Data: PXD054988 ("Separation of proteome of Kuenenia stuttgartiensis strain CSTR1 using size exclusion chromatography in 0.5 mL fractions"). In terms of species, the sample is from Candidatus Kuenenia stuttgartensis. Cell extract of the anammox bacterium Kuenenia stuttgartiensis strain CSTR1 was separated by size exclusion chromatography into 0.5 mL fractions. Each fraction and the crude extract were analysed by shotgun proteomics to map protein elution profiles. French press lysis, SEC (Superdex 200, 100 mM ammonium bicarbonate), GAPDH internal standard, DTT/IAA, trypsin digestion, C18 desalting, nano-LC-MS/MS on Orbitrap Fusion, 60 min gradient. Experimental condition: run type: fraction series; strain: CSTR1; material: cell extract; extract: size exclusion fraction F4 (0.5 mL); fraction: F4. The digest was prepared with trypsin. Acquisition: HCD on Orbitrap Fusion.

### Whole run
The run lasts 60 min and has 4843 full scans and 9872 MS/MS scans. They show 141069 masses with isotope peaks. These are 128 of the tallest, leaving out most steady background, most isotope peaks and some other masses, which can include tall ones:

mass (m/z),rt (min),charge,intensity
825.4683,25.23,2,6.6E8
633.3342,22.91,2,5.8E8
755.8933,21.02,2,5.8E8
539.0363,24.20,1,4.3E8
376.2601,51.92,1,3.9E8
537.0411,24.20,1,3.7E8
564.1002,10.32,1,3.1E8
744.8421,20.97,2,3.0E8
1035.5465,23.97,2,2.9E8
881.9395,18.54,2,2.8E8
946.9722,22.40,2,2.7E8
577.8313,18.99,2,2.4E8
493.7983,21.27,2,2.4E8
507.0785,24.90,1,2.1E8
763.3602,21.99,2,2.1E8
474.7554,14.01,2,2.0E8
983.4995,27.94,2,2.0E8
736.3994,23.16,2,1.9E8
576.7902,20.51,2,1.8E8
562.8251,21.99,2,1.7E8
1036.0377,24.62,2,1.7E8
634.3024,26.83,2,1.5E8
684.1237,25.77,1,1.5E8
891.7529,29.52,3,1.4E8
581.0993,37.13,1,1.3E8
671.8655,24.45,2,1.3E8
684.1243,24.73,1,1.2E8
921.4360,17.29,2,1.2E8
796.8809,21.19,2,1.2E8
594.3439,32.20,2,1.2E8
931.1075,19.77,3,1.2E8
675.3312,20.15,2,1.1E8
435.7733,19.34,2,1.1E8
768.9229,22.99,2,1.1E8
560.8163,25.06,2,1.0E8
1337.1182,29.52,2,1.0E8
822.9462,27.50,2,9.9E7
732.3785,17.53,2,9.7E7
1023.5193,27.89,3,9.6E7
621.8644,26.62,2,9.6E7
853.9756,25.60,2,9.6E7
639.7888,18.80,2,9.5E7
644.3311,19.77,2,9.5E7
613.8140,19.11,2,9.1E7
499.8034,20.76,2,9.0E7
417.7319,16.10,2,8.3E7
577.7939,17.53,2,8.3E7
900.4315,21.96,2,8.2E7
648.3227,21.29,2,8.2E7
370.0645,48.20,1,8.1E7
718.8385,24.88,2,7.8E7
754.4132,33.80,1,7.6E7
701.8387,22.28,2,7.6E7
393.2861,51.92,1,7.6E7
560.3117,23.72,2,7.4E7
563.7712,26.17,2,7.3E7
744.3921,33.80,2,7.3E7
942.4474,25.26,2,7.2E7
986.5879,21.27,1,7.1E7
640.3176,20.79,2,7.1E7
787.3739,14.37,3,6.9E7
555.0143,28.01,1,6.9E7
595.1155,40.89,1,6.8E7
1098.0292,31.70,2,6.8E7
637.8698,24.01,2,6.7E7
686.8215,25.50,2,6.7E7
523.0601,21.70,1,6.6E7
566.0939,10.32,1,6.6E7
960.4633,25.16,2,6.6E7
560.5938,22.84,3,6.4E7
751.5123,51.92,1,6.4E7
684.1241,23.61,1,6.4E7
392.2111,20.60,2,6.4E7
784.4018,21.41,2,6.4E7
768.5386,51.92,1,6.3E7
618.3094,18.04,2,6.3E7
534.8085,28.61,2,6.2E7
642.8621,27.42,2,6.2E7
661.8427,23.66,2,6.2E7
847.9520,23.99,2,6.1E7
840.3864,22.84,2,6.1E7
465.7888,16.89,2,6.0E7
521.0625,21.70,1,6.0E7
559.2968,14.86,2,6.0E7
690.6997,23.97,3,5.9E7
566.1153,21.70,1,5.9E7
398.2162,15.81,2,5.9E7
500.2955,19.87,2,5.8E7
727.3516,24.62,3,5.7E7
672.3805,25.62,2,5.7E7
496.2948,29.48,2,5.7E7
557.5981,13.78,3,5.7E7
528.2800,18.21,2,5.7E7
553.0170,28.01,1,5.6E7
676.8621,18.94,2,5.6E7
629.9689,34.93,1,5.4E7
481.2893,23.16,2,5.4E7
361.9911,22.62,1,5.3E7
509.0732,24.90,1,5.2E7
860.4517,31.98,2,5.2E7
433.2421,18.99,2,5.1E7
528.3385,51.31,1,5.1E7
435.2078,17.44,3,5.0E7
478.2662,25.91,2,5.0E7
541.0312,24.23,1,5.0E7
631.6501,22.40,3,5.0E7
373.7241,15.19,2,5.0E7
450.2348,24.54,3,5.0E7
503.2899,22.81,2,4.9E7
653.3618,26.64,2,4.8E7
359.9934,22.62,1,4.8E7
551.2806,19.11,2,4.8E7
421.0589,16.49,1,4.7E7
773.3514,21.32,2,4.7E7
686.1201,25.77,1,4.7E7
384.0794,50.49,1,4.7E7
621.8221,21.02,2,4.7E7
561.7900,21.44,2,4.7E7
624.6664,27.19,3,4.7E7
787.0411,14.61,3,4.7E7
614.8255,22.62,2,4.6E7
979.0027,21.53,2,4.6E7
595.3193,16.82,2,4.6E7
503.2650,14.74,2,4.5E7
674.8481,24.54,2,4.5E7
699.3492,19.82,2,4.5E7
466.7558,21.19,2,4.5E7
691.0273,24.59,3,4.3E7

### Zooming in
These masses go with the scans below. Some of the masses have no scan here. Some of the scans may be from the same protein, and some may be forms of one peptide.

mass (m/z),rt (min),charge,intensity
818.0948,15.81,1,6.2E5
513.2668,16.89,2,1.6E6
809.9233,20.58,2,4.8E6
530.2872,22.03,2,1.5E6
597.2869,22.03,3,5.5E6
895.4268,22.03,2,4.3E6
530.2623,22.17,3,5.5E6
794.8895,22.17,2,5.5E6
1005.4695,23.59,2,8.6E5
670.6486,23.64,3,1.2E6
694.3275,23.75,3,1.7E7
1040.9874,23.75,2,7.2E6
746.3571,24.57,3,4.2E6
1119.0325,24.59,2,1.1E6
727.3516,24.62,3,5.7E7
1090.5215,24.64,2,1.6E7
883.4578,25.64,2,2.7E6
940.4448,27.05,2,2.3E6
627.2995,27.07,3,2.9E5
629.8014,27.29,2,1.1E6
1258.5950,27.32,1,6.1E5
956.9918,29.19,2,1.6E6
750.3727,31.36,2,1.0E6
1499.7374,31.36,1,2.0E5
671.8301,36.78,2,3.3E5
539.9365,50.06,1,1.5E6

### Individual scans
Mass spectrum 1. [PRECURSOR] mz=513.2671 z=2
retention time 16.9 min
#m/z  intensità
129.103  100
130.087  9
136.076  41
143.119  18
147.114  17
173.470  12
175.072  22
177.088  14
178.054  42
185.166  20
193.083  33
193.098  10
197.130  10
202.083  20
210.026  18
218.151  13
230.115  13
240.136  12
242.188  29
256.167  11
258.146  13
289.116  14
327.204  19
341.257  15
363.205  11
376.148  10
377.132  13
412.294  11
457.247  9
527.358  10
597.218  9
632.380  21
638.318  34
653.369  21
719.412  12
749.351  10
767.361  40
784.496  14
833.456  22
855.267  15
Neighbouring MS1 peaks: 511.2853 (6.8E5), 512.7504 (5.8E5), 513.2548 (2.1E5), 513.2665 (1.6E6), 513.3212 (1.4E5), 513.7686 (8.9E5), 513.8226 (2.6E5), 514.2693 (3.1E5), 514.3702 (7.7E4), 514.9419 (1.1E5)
Assignment: LKVAGYSNSS
Probability: 0.99
From: S-layer protein (KsCSTR_09970, A0A6G7GLF5, Kuenenia stuttgartiensis)
Fragment ions:
imm. Y	136.076
y(2)-18	175.072
y(2)	193.083
b(2)	242.188
y(3)-18	289.116
b(3)	341.257
y(4)-18	376.148
y(4)-17	377.132
b(4)	412.294
y(6)-17	597.218
b(6)	632.380
b(7)	719.412
b(8)	833.456

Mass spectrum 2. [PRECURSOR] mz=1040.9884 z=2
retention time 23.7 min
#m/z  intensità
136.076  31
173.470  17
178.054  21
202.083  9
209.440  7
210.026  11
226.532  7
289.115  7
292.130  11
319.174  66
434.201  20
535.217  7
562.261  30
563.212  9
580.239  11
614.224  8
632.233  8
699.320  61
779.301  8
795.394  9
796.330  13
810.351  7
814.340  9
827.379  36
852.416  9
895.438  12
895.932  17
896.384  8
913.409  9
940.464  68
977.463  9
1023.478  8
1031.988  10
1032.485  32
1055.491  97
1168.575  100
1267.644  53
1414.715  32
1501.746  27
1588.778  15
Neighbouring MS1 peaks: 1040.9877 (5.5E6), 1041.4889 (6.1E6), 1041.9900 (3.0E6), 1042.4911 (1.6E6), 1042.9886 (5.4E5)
Assignment: AGYSNSSFVIDLQHQDGSR
Probability: 0.99
From: S-layer protein (KsCSTR_09970, A0A6G7GLF5, Kuenenia stuttgartiensis)
Fragment ions:
imm. Y	136.076
internal SN	202.083
internal SNS	289.115
b(3)	292.130
y(3)	319.174
y(4)	434.201
y(5)	562.261
b(6)-17	563.212
b(6)	580.239
y(6)	699.320
b(8)-18	796.330
y(7)-17	810.351
b(8)	814.340
y(7)	827.379
y(16)^2+	895.438
b(9)-17	896.384
b(9)	913.409
y(8)	940.464
prec-18^2+	1031.988
prec-17^2+	1032.485
y(9)	1055.491
y(10)	1168.575
y(11)	1267.644
y(12)	1414.715
y(13)	1501.746
y(14)	1588.778

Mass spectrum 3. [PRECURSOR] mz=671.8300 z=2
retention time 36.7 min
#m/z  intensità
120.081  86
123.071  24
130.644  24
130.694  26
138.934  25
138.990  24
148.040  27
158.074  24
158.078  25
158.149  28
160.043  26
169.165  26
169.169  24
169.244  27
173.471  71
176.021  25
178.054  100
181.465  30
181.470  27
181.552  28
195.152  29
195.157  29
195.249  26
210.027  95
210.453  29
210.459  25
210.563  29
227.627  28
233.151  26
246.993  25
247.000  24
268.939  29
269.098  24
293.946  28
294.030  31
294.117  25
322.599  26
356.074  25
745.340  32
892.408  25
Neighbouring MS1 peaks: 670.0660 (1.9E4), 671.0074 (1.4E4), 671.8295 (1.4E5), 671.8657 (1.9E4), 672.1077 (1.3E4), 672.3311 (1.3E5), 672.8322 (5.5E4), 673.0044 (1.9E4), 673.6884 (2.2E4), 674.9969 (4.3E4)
Assignment: TSVDINDFFAIT
Probability: 0.65
Could also be: another sequence or form (confidence 0.35)
From: S-layer protein (KsCSTR_09970, A0A6G7GLF5, Kuenenia stuttgartiensis), if the peptide is right
Fragment ions:
imm. F	120.081
y(2)	233.151
b(7)	745.340
b(8)	892.408

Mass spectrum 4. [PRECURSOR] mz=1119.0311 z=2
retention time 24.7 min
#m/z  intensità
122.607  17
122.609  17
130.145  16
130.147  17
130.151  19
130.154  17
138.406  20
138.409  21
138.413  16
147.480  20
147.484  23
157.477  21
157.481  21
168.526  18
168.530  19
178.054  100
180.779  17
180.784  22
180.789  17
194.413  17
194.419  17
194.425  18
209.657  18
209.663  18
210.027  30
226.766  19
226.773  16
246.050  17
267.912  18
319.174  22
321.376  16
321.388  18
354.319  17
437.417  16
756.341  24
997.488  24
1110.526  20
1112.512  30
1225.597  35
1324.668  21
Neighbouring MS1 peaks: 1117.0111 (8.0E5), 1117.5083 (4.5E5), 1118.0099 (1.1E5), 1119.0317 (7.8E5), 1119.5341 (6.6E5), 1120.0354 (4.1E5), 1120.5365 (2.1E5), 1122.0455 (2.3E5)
Assignment: VAGYSNSSFVIDLQH[Carbamidomethyl]QDGSR
Probability: 0.35
Could also be: another sequence or form (confidence 0.65)
From: S-layer protein (KsCSTR_09970, A0A6G7GLF5, Kuenenia stuttgartiensis), if the peptide is right
Fragment ions:
y(3)	319.174
y(6)	756.341
y(8)	997.488
prec-17^2+	1110.526
y(9)	1112.512
y(10)	1225.597
y(11)	1324.668

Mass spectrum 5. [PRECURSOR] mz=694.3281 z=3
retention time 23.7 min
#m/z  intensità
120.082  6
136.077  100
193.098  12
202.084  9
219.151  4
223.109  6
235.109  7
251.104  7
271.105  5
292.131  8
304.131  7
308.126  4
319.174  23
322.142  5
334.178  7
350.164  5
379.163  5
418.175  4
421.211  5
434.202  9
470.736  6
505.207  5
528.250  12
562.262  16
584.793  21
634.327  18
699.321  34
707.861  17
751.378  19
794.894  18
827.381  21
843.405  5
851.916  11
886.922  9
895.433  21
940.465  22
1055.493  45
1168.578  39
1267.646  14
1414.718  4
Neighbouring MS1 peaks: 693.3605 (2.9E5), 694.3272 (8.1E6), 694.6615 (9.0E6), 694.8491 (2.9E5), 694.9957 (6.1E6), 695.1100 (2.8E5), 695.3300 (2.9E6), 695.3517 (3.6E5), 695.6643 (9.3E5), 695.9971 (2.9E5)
Same neutral mass as scan 2, at another charge and at about the same time. Recurring here: scan 2's y(6), y(7), y(8), y(9), y(10), y(11), y(12) and y(16)^2+.
Assignment: AGYSNSSFVIDLQHQDGSR
Probability: 0.99
From: S-layer protein (KsCSTR_09970, A0A6G7GLF5, Kuenenia stuttgartiensis)
Fragment ions:
imm. F	120.082
imm. Y	136.077
internal SN	202.084
internal YS-28	223.109
internal SF	235.109
internal YS	251.104
b(3)	292.131
internal SSF-18	304.131
internal GYS	308.126
y(3)	319.174
internal SSF	322.142
internal SFV	334.178
y(6)^2+	350.164
b(4)	379.163
internal SSFV	421.211
y(4)	434.202
y(8)^2+	470.736
y(9)^2+	528.250
y(5)	562.262
y(10)^2+	584.793
y(11)^2+	634.327
y(6)	699.321
y(12)^2+	707.861
y(13)^2+	751.378
y(14)^2+	794.894
y(7)	827.381
y(15)-17^2+	843.405
y(15)^2+	851.916
y(16)-17^2+	886.922
y(16)^2+	895.433
y(8)	940.465
y(9)	1055.493
y(10)	1168.578
y(11)	1267.646
y(12)	1414.718

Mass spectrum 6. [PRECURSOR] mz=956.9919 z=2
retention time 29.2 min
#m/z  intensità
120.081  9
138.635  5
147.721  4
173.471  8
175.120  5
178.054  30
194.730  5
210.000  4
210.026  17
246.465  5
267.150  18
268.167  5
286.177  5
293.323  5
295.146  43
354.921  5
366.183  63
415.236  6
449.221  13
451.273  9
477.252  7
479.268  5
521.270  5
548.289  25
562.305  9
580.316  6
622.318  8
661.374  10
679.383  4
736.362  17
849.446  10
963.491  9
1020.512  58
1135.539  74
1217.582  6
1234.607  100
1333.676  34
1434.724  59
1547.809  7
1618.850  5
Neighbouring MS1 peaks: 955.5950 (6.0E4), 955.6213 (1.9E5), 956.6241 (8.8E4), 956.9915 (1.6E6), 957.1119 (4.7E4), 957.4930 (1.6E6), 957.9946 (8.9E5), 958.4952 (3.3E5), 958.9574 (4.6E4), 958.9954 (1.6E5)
Assignment: FFAITVVDGNLNTSSTAR
Probability: 0.99
From: S-layer protein (KsCSTR_09970, A0A6G7GLF5, Kuenenia stuttgartiensis)
Fragment ions:
imm. F	120.081
y(1)	175.120
a(2)	267.150
internal AIT-18	268.167
internal AIT	286.177
b(2)	295.146
b(3)	366.183
a(4)	451.273
b(4)	479.268
y(5)	521.270
b(5)-18	562.305
b(5)	580.316
y(6)	622.318
b(6)-18	661.374
b(6)	679.383
y(7)	736.362
y(8)	849.446
y(9)	963.491
y(10)	1020.512
y(11)	1135.539
y(12)-17	1217.582
y(12)	1234.607
y(13)	1333.676
y(14)	1434.724
y(15)	1547.809
y(16)	1618.850

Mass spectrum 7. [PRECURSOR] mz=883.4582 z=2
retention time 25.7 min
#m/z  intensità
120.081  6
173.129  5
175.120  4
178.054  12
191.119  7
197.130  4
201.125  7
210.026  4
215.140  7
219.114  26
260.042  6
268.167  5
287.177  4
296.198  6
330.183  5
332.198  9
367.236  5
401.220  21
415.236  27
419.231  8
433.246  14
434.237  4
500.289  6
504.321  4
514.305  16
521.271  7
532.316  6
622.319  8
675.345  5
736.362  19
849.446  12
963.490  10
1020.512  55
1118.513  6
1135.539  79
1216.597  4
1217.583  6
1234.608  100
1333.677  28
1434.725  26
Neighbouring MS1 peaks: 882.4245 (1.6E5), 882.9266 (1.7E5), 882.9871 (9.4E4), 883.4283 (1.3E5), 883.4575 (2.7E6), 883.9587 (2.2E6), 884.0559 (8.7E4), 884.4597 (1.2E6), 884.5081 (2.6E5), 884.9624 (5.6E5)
Relative to scan 6, this peptide measures about 147.07 Da lighter. Shared peaks include that scan's y(7), y(8), y(9), y(10), y(11), y(12), y(13) and y(14). Shifted by that mass: scan 6's b(3) to 219.114 (b(2) here), b(4) to 332.198 (b(3) here), b(5) to 433.246 (b(4) here), b(6) to 532.316 (b(5) here).
Assignment: FAITVVDGNLNTSSTAR
Probability: 0.99
From: S-layer protein (KsCSTR_09970, A0A6G7GLF5, Kuenenia stuttgartiensis)
Fragment ions:
imm. F	120.081
internal TV-28	173.129
y(1)	175.120
a(2)	191.119
internal IT-18	197.130
internal TV	201.125
internal IT	215.140
b(2)	219.114
y(3)-17	330.183
b(3)	332.198
b(4)-18	415.236
b(4)	433.246
y(4)	434.237
a(5)	504.321
b(5)-18	514.305
y(5)	521.271
b(5)	532.316
y(6)	622.319
y(7)	736.362
y(8)	849.446
y(9)	963.490
y(10)	1020.512
y(11)-17	1118.513
y(11)	1135.539
y(12)-18	1216.597
y(12)-17	1217.583
y(12)	1234.608
y(13)	1333.677
y(14)	1434.725

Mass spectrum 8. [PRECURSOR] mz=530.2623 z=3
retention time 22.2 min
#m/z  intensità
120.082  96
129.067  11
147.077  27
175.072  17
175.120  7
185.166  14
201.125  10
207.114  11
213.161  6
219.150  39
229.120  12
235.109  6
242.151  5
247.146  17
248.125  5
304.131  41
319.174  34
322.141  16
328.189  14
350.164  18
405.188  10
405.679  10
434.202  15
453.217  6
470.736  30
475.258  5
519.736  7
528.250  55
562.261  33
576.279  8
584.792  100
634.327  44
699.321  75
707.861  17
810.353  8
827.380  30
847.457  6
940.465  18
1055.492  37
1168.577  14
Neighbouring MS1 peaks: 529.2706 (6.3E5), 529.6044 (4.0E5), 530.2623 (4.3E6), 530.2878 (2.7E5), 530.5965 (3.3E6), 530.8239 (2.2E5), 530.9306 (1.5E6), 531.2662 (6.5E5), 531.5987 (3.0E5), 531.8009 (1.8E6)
Compared with scan 2, this peptide measures about 492.20 Da lighter. Recurring here: scan 2's y(3), y(4), y(5), y(6), y(7), y(8), y(9) and y(10). Moved by the same mass: scan 2's b(8) to 322.141 (b(3) here).
Assignment: SSFVIDLQHQDGSR
Probability: 0.99
From: S-layer protein (KsCSTR_09970, A0A6G7GLF5, Kuenenia stuttgartiensis)
Fragment ions:
imm. F	120.082
a(2)	147.077
b(2)	175.072
y(1)	175.120
internal VI-28	185.166
internal ID-28	201.125
internal SF-28	207.114
internal VI	213.161
internal FV-28	219.150
internal ID	229.120
internal SF	235.109
internal LQ	242.151
internal FV	247.146
b(3)-18	304.131
y(3)	319.174
b(3)	322.141
internal VID	328.189
y(6)^2+	350.164
y(7)-18^2+	405.188
y(7)-17^2+	405.679
y(4)	434.202
y(8)^2+	470.736
internal FVID	475.258
y(9)-17^2+	519.736
y(9)^2+	528.250
y(5)	562.261
y(10)-17^2+	576.279
y(10)^2+	584.792
y(11)^2+	634.327
y(6)	699.321
y(12)^2+	707.861
y(7)-17	810.353
y(7)	827.380
y(8)	940.465
y(9)	1055.492
y(10)	1168.577

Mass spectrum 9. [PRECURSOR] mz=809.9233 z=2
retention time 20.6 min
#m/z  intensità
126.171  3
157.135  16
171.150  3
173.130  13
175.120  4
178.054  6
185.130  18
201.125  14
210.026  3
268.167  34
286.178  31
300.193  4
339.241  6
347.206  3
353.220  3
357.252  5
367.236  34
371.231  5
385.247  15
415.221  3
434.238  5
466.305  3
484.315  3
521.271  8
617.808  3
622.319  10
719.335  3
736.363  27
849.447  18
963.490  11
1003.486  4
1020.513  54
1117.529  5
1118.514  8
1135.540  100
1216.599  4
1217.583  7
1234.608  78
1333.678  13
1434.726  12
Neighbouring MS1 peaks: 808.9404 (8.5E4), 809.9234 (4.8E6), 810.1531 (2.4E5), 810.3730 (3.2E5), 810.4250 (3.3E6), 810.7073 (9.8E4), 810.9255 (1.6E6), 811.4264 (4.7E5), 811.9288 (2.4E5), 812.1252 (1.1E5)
Relative to scan 7, this peptide measures about 147.07 Da lighter. Recurring here: that scan's y(7), y(8), y(9), y(10), y(11), y(12), y(13) and y(14). Moved by the same mass: scan 7's b(3) to 185.130 (b(2) here), b(4) to 286.178 (b(3) here), b(5) to 385.247 (b(4) here).
Assignment: AITVVDGNLNTSSTAR
Probability: 0.99
From: S-layer protein (KsCSTR_09970, A0A6G7GLF5, Kuenenia stuttgartiensis)
Fragment ions:
a(2)	157.135
internal TV-28	173.130
y(1)	175.120
b(2)	185.130
internal TV	201.125
b(3)-18	268.167
b(3)	286.178
internal TVV	300.193
y(3)	347.206
a(4)	357.252
b(4)-18	367.236
b(4)	385.247
internal TVVD	415.221
y(4)	434.238
b(5)-18	466.305
b(5)	484.315
y(5)	521.271
y(12)^2+	617.808
y(6)	622.319
y(7)-17	719.335
y(7)	736.363
y(8)	849.447
y(9)	963.490
y(10)-17	1003.486
y(10)	1020.513
y(11)-18	1117.529
y(11)-17	1118.514
y(11)	1135.540
y(12)-18	1216.599
y(12)-17	1217.583
y(12)	1234.608
y(13)	1333.678
y(14)	1434.726

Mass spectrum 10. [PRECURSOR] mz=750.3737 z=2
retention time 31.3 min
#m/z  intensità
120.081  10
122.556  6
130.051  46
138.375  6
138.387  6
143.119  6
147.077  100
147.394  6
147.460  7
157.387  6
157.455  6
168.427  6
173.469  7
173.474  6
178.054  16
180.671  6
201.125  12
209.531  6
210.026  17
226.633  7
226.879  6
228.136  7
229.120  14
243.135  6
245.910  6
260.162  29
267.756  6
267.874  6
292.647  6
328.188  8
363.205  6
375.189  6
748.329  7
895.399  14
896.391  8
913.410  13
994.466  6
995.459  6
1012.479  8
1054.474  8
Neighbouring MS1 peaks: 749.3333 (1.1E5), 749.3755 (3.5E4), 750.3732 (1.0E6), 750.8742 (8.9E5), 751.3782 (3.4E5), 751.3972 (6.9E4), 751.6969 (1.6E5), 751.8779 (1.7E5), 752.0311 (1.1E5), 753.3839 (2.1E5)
Assignment: VAGYSNSSFVIDLQ
Probability: 0.90
From: S-layer protein (KsCSTR_09970, A0A6G7GLF5, Kuenenia stuttgartiensis)
Fragment ions:
imm. F	120.081
y(1)-17	130.051
a(2)	143.119
y(1)	147.077
internal ID-28	201.125
b(3)	228.136
internal ID	229.120
y(2)-17	243.135
y(2)	260.162
internal VID	328.188
y(3)	375.189
b(8)-18	748.329
b(9)-18	895.399
b(9)-17	896.391
b(9)	913.410
b(10)-18	994.466
b(10)-17	995.459
b(10)	1012.479

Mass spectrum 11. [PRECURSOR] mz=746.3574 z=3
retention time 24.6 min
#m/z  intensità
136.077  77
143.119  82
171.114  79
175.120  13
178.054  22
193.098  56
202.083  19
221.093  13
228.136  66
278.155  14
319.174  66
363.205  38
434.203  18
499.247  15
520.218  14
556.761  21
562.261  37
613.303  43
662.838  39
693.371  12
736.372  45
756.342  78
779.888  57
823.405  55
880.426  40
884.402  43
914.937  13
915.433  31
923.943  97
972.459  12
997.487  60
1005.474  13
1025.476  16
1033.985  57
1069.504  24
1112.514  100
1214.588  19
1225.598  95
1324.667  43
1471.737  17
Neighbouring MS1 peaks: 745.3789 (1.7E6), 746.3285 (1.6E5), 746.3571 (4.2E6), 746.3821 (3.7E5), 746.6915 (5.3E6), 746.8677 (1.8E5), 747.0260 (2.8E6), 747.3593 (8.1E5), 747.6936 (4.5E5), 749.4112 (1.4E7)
Compared with scan 5, this peptide measures about 156.09 Da heavier. Shared peaks include scan 5's y(3), y(4) and y(5). Moved by the same mass, divided by the ion's charge: scan 5's y(10) to 1324.667 (y(11) here), y(10)^2+ to 662.838 (y(11)^2+ here).
Assignment: VAGYSNSSFVIDLQH[Carbamidomethyl]QDGSR
Probability: 0.90
From: S-layer protein (KsCSTR_09970, A0A6G7GLF5, Kuenenia stuttgartiensis)
Fragment ions:
imm. Y	136.077
a(2)	143.119
b(2)	171.114
y(1)	175.120
internal GY-28	193.098
internal SN	202.083
internal GY	221.093
b(3)	228.136
y(3)	319.174
y(4)	434.203
y(8)^2+	499.247
y(9)^2+	556.761
y(5)	562.261
y(10)^2+	613.303
y(11)^2+	662.838
y(12)^2+	736.372
y(6)	756.342
y(13)^2+	779.888
y(14)^2+	823.405
y(15)^2+	880.426
y(7)	884.402
y(16)-18^2+	914.937
y(16)-17^2+	915.433
y(16)^2+	923.943
y(8)	997.487
y(17)^2+	1005.474
y(18)-17^2+	1025.476
y(18)^2+	1033.985
y(19)^2+	1069.504
y(9)	1112.514
y(10)	1225.598
y(11)	1324.667
y(12)	1471.737

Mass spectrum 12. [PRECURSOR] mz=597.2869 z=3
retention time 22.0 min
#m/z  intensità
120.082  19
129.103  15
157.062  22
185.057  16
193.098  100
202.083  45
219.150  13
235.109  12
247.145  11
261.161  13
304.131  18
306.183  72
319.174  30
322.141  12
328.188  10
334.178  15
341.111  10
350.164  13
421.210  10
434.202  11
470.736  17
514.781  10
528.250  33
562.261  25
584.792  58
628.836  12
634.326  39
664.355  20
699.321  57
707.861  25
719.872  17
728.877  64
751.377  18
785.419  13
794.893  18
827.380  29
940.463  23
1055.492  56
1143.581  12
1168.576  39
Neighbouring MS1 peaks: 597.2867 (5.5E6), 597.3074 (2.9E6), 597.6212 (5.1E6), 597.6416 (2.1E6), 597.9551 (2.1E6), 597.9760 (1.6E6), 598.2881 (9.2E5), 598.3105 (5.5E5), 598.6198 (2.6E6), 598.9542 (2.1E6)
Compared with scan 8, the neutral mass is about 201.07 Da heavier. The peaks in common include that scan's y(8), y(8)^2+, y(9), y(9)^2+, y(10), y(10)^2+, y(11)^2+ and y(12)^2+.
Assignment: SNSSFVIDLQHQDGSR
Probability: 0.99
From: S-layer protein (KsCSTR_09970, A0A6G7GLF5, Kuenenia stuttgartiensis)
Fragment ions:
imm. F	120.082
b(2)-17	185.057
b(2)	202.083
internal FV-28	219.150
internal SF	235.109
internal FV	247.145
internal SSF-18	304.131
y(3)	319.174
internal SSF	322.141
internal VID	328.188
internal SFV	334.178
y(6)^2+	350.164
internal SSFV	421.210
y(4)	434.202
y(8)^2+	470.736
y(9)^2+	528.250
y(5)	562.261
y(10)^2+	584.792
y(11)^2+	634.326
y(6)	699.321
y(12)^2+	707.861
y(13)^2+	751.377
y(14)^2+	794.893
y(7)	827.380
y(8)	940.463
y(9)	1055.492
y(10)	1168.576

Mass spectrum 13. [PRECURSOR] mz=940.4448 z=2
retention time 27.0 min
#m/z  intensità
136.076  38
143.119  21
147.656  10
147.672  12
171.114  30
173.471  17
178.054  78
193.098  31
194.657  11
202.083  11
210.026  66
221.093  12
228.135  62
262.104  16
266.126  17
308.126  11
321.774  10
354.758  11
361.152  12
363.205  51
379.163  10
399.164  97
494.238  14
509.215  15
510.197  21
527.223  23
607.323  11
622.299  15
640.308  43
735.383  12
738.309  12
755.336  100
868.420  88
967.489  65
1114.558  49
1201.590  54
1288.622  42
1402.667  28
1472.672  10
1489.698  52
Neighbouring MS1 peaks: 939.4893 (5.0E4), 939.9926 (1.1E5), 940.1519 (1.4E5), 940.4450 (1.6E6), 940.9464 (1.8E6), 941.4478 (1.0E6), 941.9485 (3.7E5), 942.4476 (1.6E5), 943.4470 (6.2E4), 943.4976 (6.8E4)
Compared with scan 11, this peptide measures about 357.18 Da lighter. Shared peaks include that scan's b(2) and b(3). Moved by the same mass: that scan's y(6) to 399.164 (y(3) here), y(7) to 527.223 (y(4) here), y(8) to 640.308 (y(5) here), y(9) to 755.336 (y(6) here), y(10) to 868.420 (y(7) here).
Assignment: VAGYSNSSFVIDLQHQD
Probability: 0.99
From: S-layer protein (KsCSTR_09970, A0A6G7GLF5, Kuenenia stuttgartiensis)
Fragment ions:
imm. Y	136.076
a(2)	143.119
b(2)	171.114
internal GY-28	193.098
internal SN	202.083
internal GY	221.093
b(3)	228.135
y(2)	262.104
internal QH	266.126
internal GYS	308.126
internal AGYS	379.163
y(3)	399.164
internal DLQH	494.238
y(4)-18	509.215
y(4)-17	510.197
y(4)	527.223
y(5)-18	622.299
y(5)	640.308
y(6)-17	738.309
y(6)	755.336
y(7)	868.420
y(8)	967.489
y(9)	1114.558
y(10)	1201.590
y(11)	1288.622
y(12)	1402.667
y(13)-17	1472.672
y(13)	1489.698

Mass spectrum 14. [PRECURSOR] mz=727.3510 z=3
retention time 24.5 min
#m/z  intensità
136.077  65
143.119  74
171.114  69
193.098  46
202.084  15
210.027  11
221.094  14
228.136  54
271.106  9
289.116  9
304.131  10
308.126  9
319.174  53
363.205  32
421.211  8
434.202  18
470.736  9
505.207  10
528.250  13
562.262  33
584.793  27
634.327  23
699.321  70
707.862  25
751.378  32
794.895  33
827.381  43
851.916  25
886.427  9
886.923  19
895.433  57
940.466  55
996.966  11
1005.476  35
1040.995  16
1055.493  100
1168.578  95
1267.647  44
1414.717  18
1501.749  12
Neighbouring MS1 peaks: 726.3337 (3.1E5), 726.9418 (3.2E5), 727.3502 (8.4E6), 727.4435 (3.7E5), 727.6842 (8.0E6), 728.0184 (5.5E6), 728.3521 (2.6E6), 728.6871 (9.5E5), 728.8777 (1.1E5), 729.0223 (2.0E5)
Compared with scan 11, the neutral mass is about 57.02 Da lighter. Shared peaks include scan 11's b(2), b(3), y(3), y(4) and y(5). Moved by the same mass, divided by the ion's charge: scan 11's y(6) to 699.321, y(7) to 827.381, y(8) to 940.466, y(8)^2+ to 470.736, y(9) to 1055.493.
Assignment: VAGYSNSSFVIDLQHQDGSR
Probability: 0.99
From: S-layer protein (KsCSTR_09970, A0A6G7GLF5, Kuenenia stuttgartiensis)
Fragment ions:
imm. Y	136.077
a(2)	143.119
b(2)	171.114
internal GY-28	193.098
internal SN	202.084
internal GY	221.094
b(3)	228.136
internal SNS-18	271.106
internal SNS	289.116
internal GYS	308.126
y(3)	319.174
internal SSFV	421.211
y(4)	434.202
y(8)^2+	470.736
y(9)^2+	528.250
y(5)	562.262
y(10)^2+	584.793
y(11)^2+	634.327
y(6)	699.321
y(12)^2+	707.862
y(13)^2+	751.378
y(14)^2+	794.895
y(7)	827.381
y(15)^2+	851.916
y(16)-18^2+	886.427
y(16)-17^2+	886.923
y(16)^2+	895.433
y(8)	940.466
y(18)-17^2+	996.966
y(18)^2+	1005.476
y(19)^2+	1040.995
y(9)	1055.493
y(10)	1168.578
y(11)	1267.647
y(12)	1414.717
y(13)	1501.749

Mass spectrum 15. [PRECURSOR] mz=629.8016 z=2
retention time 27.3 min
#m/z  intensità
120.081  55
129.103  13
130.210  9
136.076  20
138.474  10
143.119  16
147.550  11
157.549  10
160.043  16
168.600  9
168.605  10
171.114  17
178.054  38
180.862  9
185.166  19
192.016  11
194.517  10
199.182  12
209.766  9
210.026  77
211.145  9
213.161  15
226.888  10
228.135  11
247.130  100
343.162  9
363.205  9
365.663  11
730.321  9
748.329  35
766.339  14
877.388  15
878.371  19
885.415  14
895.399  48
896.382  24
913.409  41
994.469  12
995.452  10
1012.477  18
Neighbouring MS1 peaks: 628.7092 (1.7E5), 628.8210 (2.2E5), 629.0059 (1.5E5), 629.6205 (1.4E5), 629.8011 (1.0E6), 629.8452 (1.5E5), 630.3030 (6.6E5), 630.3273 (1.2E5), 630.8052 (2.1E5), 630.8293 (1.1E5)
Compared with scan 10, this peptide measures about 241.14 Da lighter. The peaks in common include scan 10's b(3), b(9) and b(10).
Assignment: VAGYSNSSFVID
Probability: 0.85
Could also be: another sequence or form (confidence 0.15)
From: S-layer protein (KsCSTR_09970, A0A6G7GLF5, Kuenenia stuttgartiensis)
Fragment ions:
imm. F	120.081
imm. Y	136.076
a(2)	143.119
b(2)	171.114
internal VI-28	185.166
internal VI	213.161
b(3)	228.135
y(2)	247.130
b(8)-18	748.329
b(8)	766.339
a(9)	885.415
b(9)-18	895.399
b(9)-17	896.382
b(9)	913.409
b(10)-18	994.469
b(10)-17	995.452
b(10)	1012.477

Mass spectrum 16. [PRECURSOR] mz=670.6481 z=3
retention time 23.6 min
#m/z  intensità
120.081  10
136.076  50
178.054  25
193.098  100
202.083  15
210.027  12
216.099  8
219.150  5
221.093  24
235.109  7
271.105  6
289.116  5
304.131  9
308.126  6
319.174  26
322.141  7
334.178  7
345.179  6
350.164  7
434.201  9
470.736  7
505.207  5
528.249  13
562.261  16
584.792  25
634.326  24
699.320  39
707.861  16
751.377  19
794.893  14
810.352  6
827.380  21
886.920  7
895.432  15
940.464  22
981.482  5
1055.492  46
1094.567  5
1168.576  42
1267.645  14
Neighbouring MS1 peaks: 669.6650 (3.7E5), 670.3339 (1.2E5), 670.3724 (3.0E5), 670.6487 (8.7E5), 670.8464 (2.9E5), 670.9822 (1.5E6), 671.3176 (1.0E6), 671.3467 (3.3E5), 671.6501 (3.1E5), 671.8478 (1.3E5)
Against scan 2, this peptide measures about 71.04 Da lighter. Shared peaks include that scan's y(5), y(6), y(7), y(8), y(9), y(10), y(11) and y(16)^2+. Shifted by that mass: that scan's b(3) to 221.093 (b(2) here).
Assignment: GYSNSSFVIDLQHQDGSR
Probability: 0.99
From: S-layer protein (KsCSTR_09970, A0A6G7GLF5, Kuenenia stuttgartiensis)
Fragment ions:
imm. F	120.081
imm. Y	136.076
a(2)	193.098
internal SN	202.083
b(2)	221.093
internal SF	235.109
internal SNS-18	271.105
internal SNS	289.116
internal SSF-18	304.131
b(3)	308.126
y(3)	319.174
internal SSF	322.141
internal SFV	334.178
y(6)^2+	350.164
y(4)	434.201
y(8)^2+	470.736
y(9)^2+	528.249
y(5)	562.261
y(10)^2+	584.792
y(11)^2+	634.326
y(6)	699.320
y(12)^2+	707.861
y(13)^2+	751.377
y(14)^2+	794.893
y(7)-17	810.352
y(7)	827.380
y(16)-17^2+	886.920
y(16)^2+	895.432
y(8)	940.464
y(9)	1055.492
y(10)	1168.576
y(11)	1267.645

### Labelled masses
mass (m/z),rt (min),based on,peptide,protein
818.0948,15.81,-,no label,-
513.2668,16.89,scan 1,LKVAGYSNSS,S-layer protein (A0A6G7GLF5)
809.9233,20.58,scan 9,AITVVDGNLNTSSTAR,S-layer protein (A0A6G7GLF5)
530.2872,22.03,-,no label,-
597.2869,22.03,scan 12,SNSSFVIDLQHQDGSR,S-layer protein (A0A6G7GLF5)
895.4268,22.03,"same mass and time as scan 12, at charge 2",SNSSFVIDLQHQDGSR,S-layer protein (A0A6G7GLF5)
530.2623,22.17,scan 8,SSFVIDLQHQDGSR,S-layer protein (A0A6G7GLF5)
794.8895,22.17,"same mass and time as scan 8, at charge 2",SSFVIDLQHQDGSR,S-layer protein (A0A6G7GLF5)
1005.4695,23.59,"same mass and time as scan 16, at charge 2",GYSNSSFVIDLQHQDGSR,S-layer protein (A0A6G7GLF5)
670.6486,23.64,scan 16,GYSNSSFVIDLQHQDGSR,S-layer protein (A0A6G7GLF5)
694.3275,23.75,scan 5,AGYSNSSFVIDLQHQDGSR,S-layer protein (A0A6G7GLF5)
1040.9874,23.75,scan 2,AGYSNSSFVIDLQHQDGSR,S-layer protein (A0A6G7GLF5)
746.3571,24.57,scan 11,VAGYSNSSFVIDLQH[Carbamidomethyl]QDGSR,S-layer protein (A0A6G7GLF5)
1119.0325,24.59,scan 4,VAGYSNSSFVIDLQH[Carbamidomethyl]QDGSR (only a guess),"S-layer protein (A0A6G7GLF5), if the peptide is right"
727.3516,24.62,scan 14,VAGYSNSSFVIDLQHQDGSR,S-layer protein (A0A6G7GLF5)
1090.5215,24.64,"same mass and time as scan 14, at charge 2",VAGYSNSSFVIDLQHQDGSR,S-layer protein (A0A6G7GLF5)
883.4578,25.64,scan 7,FAITVVDGNLNTSSTAR,S-layer protein (A0A6G7GLF5)
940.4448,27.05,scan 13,VAGYSNSSFVIDLQHQD,S-layer protein (A0A6G7GLF5)
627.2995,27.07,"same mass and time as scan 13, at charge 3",VAGYSNSSFVIDLQHQD,S-layer protein (A0A6G7GLF5)
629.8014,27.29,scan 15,VAGYSNSSFVID,S-layer protein (A0A6G7GLF5)
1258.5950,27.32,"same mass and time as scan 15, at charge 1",VAGYSNSSFVID,S-layer protein (A0A6G7GLF5)
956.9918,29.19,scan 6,FFAITVVDGNLNTSSTAR,S-layer protein (A0A6G7GLF5)
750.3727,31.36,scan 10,VAGYSNSSFVIDLQ,S-layer protein (A0A6G7GLF5)
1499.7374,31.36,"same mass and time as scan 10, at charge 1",VAGYSNSSFVIDLQ,S-layer protein (A0A6G7GLF5)
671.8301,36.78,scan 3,TSVDINDFFAIT (uncertain),"S-layer protein (A0A6G7GLF5), if the peptide is right"
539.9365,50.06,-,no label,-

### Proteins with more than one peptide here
- Scans 1, 2, 5, 6, 7, 8, 9, 10, 11, 12, 13, 14, 15 and 16: 12 peptides of S-layer protein (KsCSTR_09970, A0A6G7GLF5, Kuenenia stuttgartiensis). These scans cover residues 524-541 and 561-582 of its 1563 residues. Scans 3 and 4 may belong here too.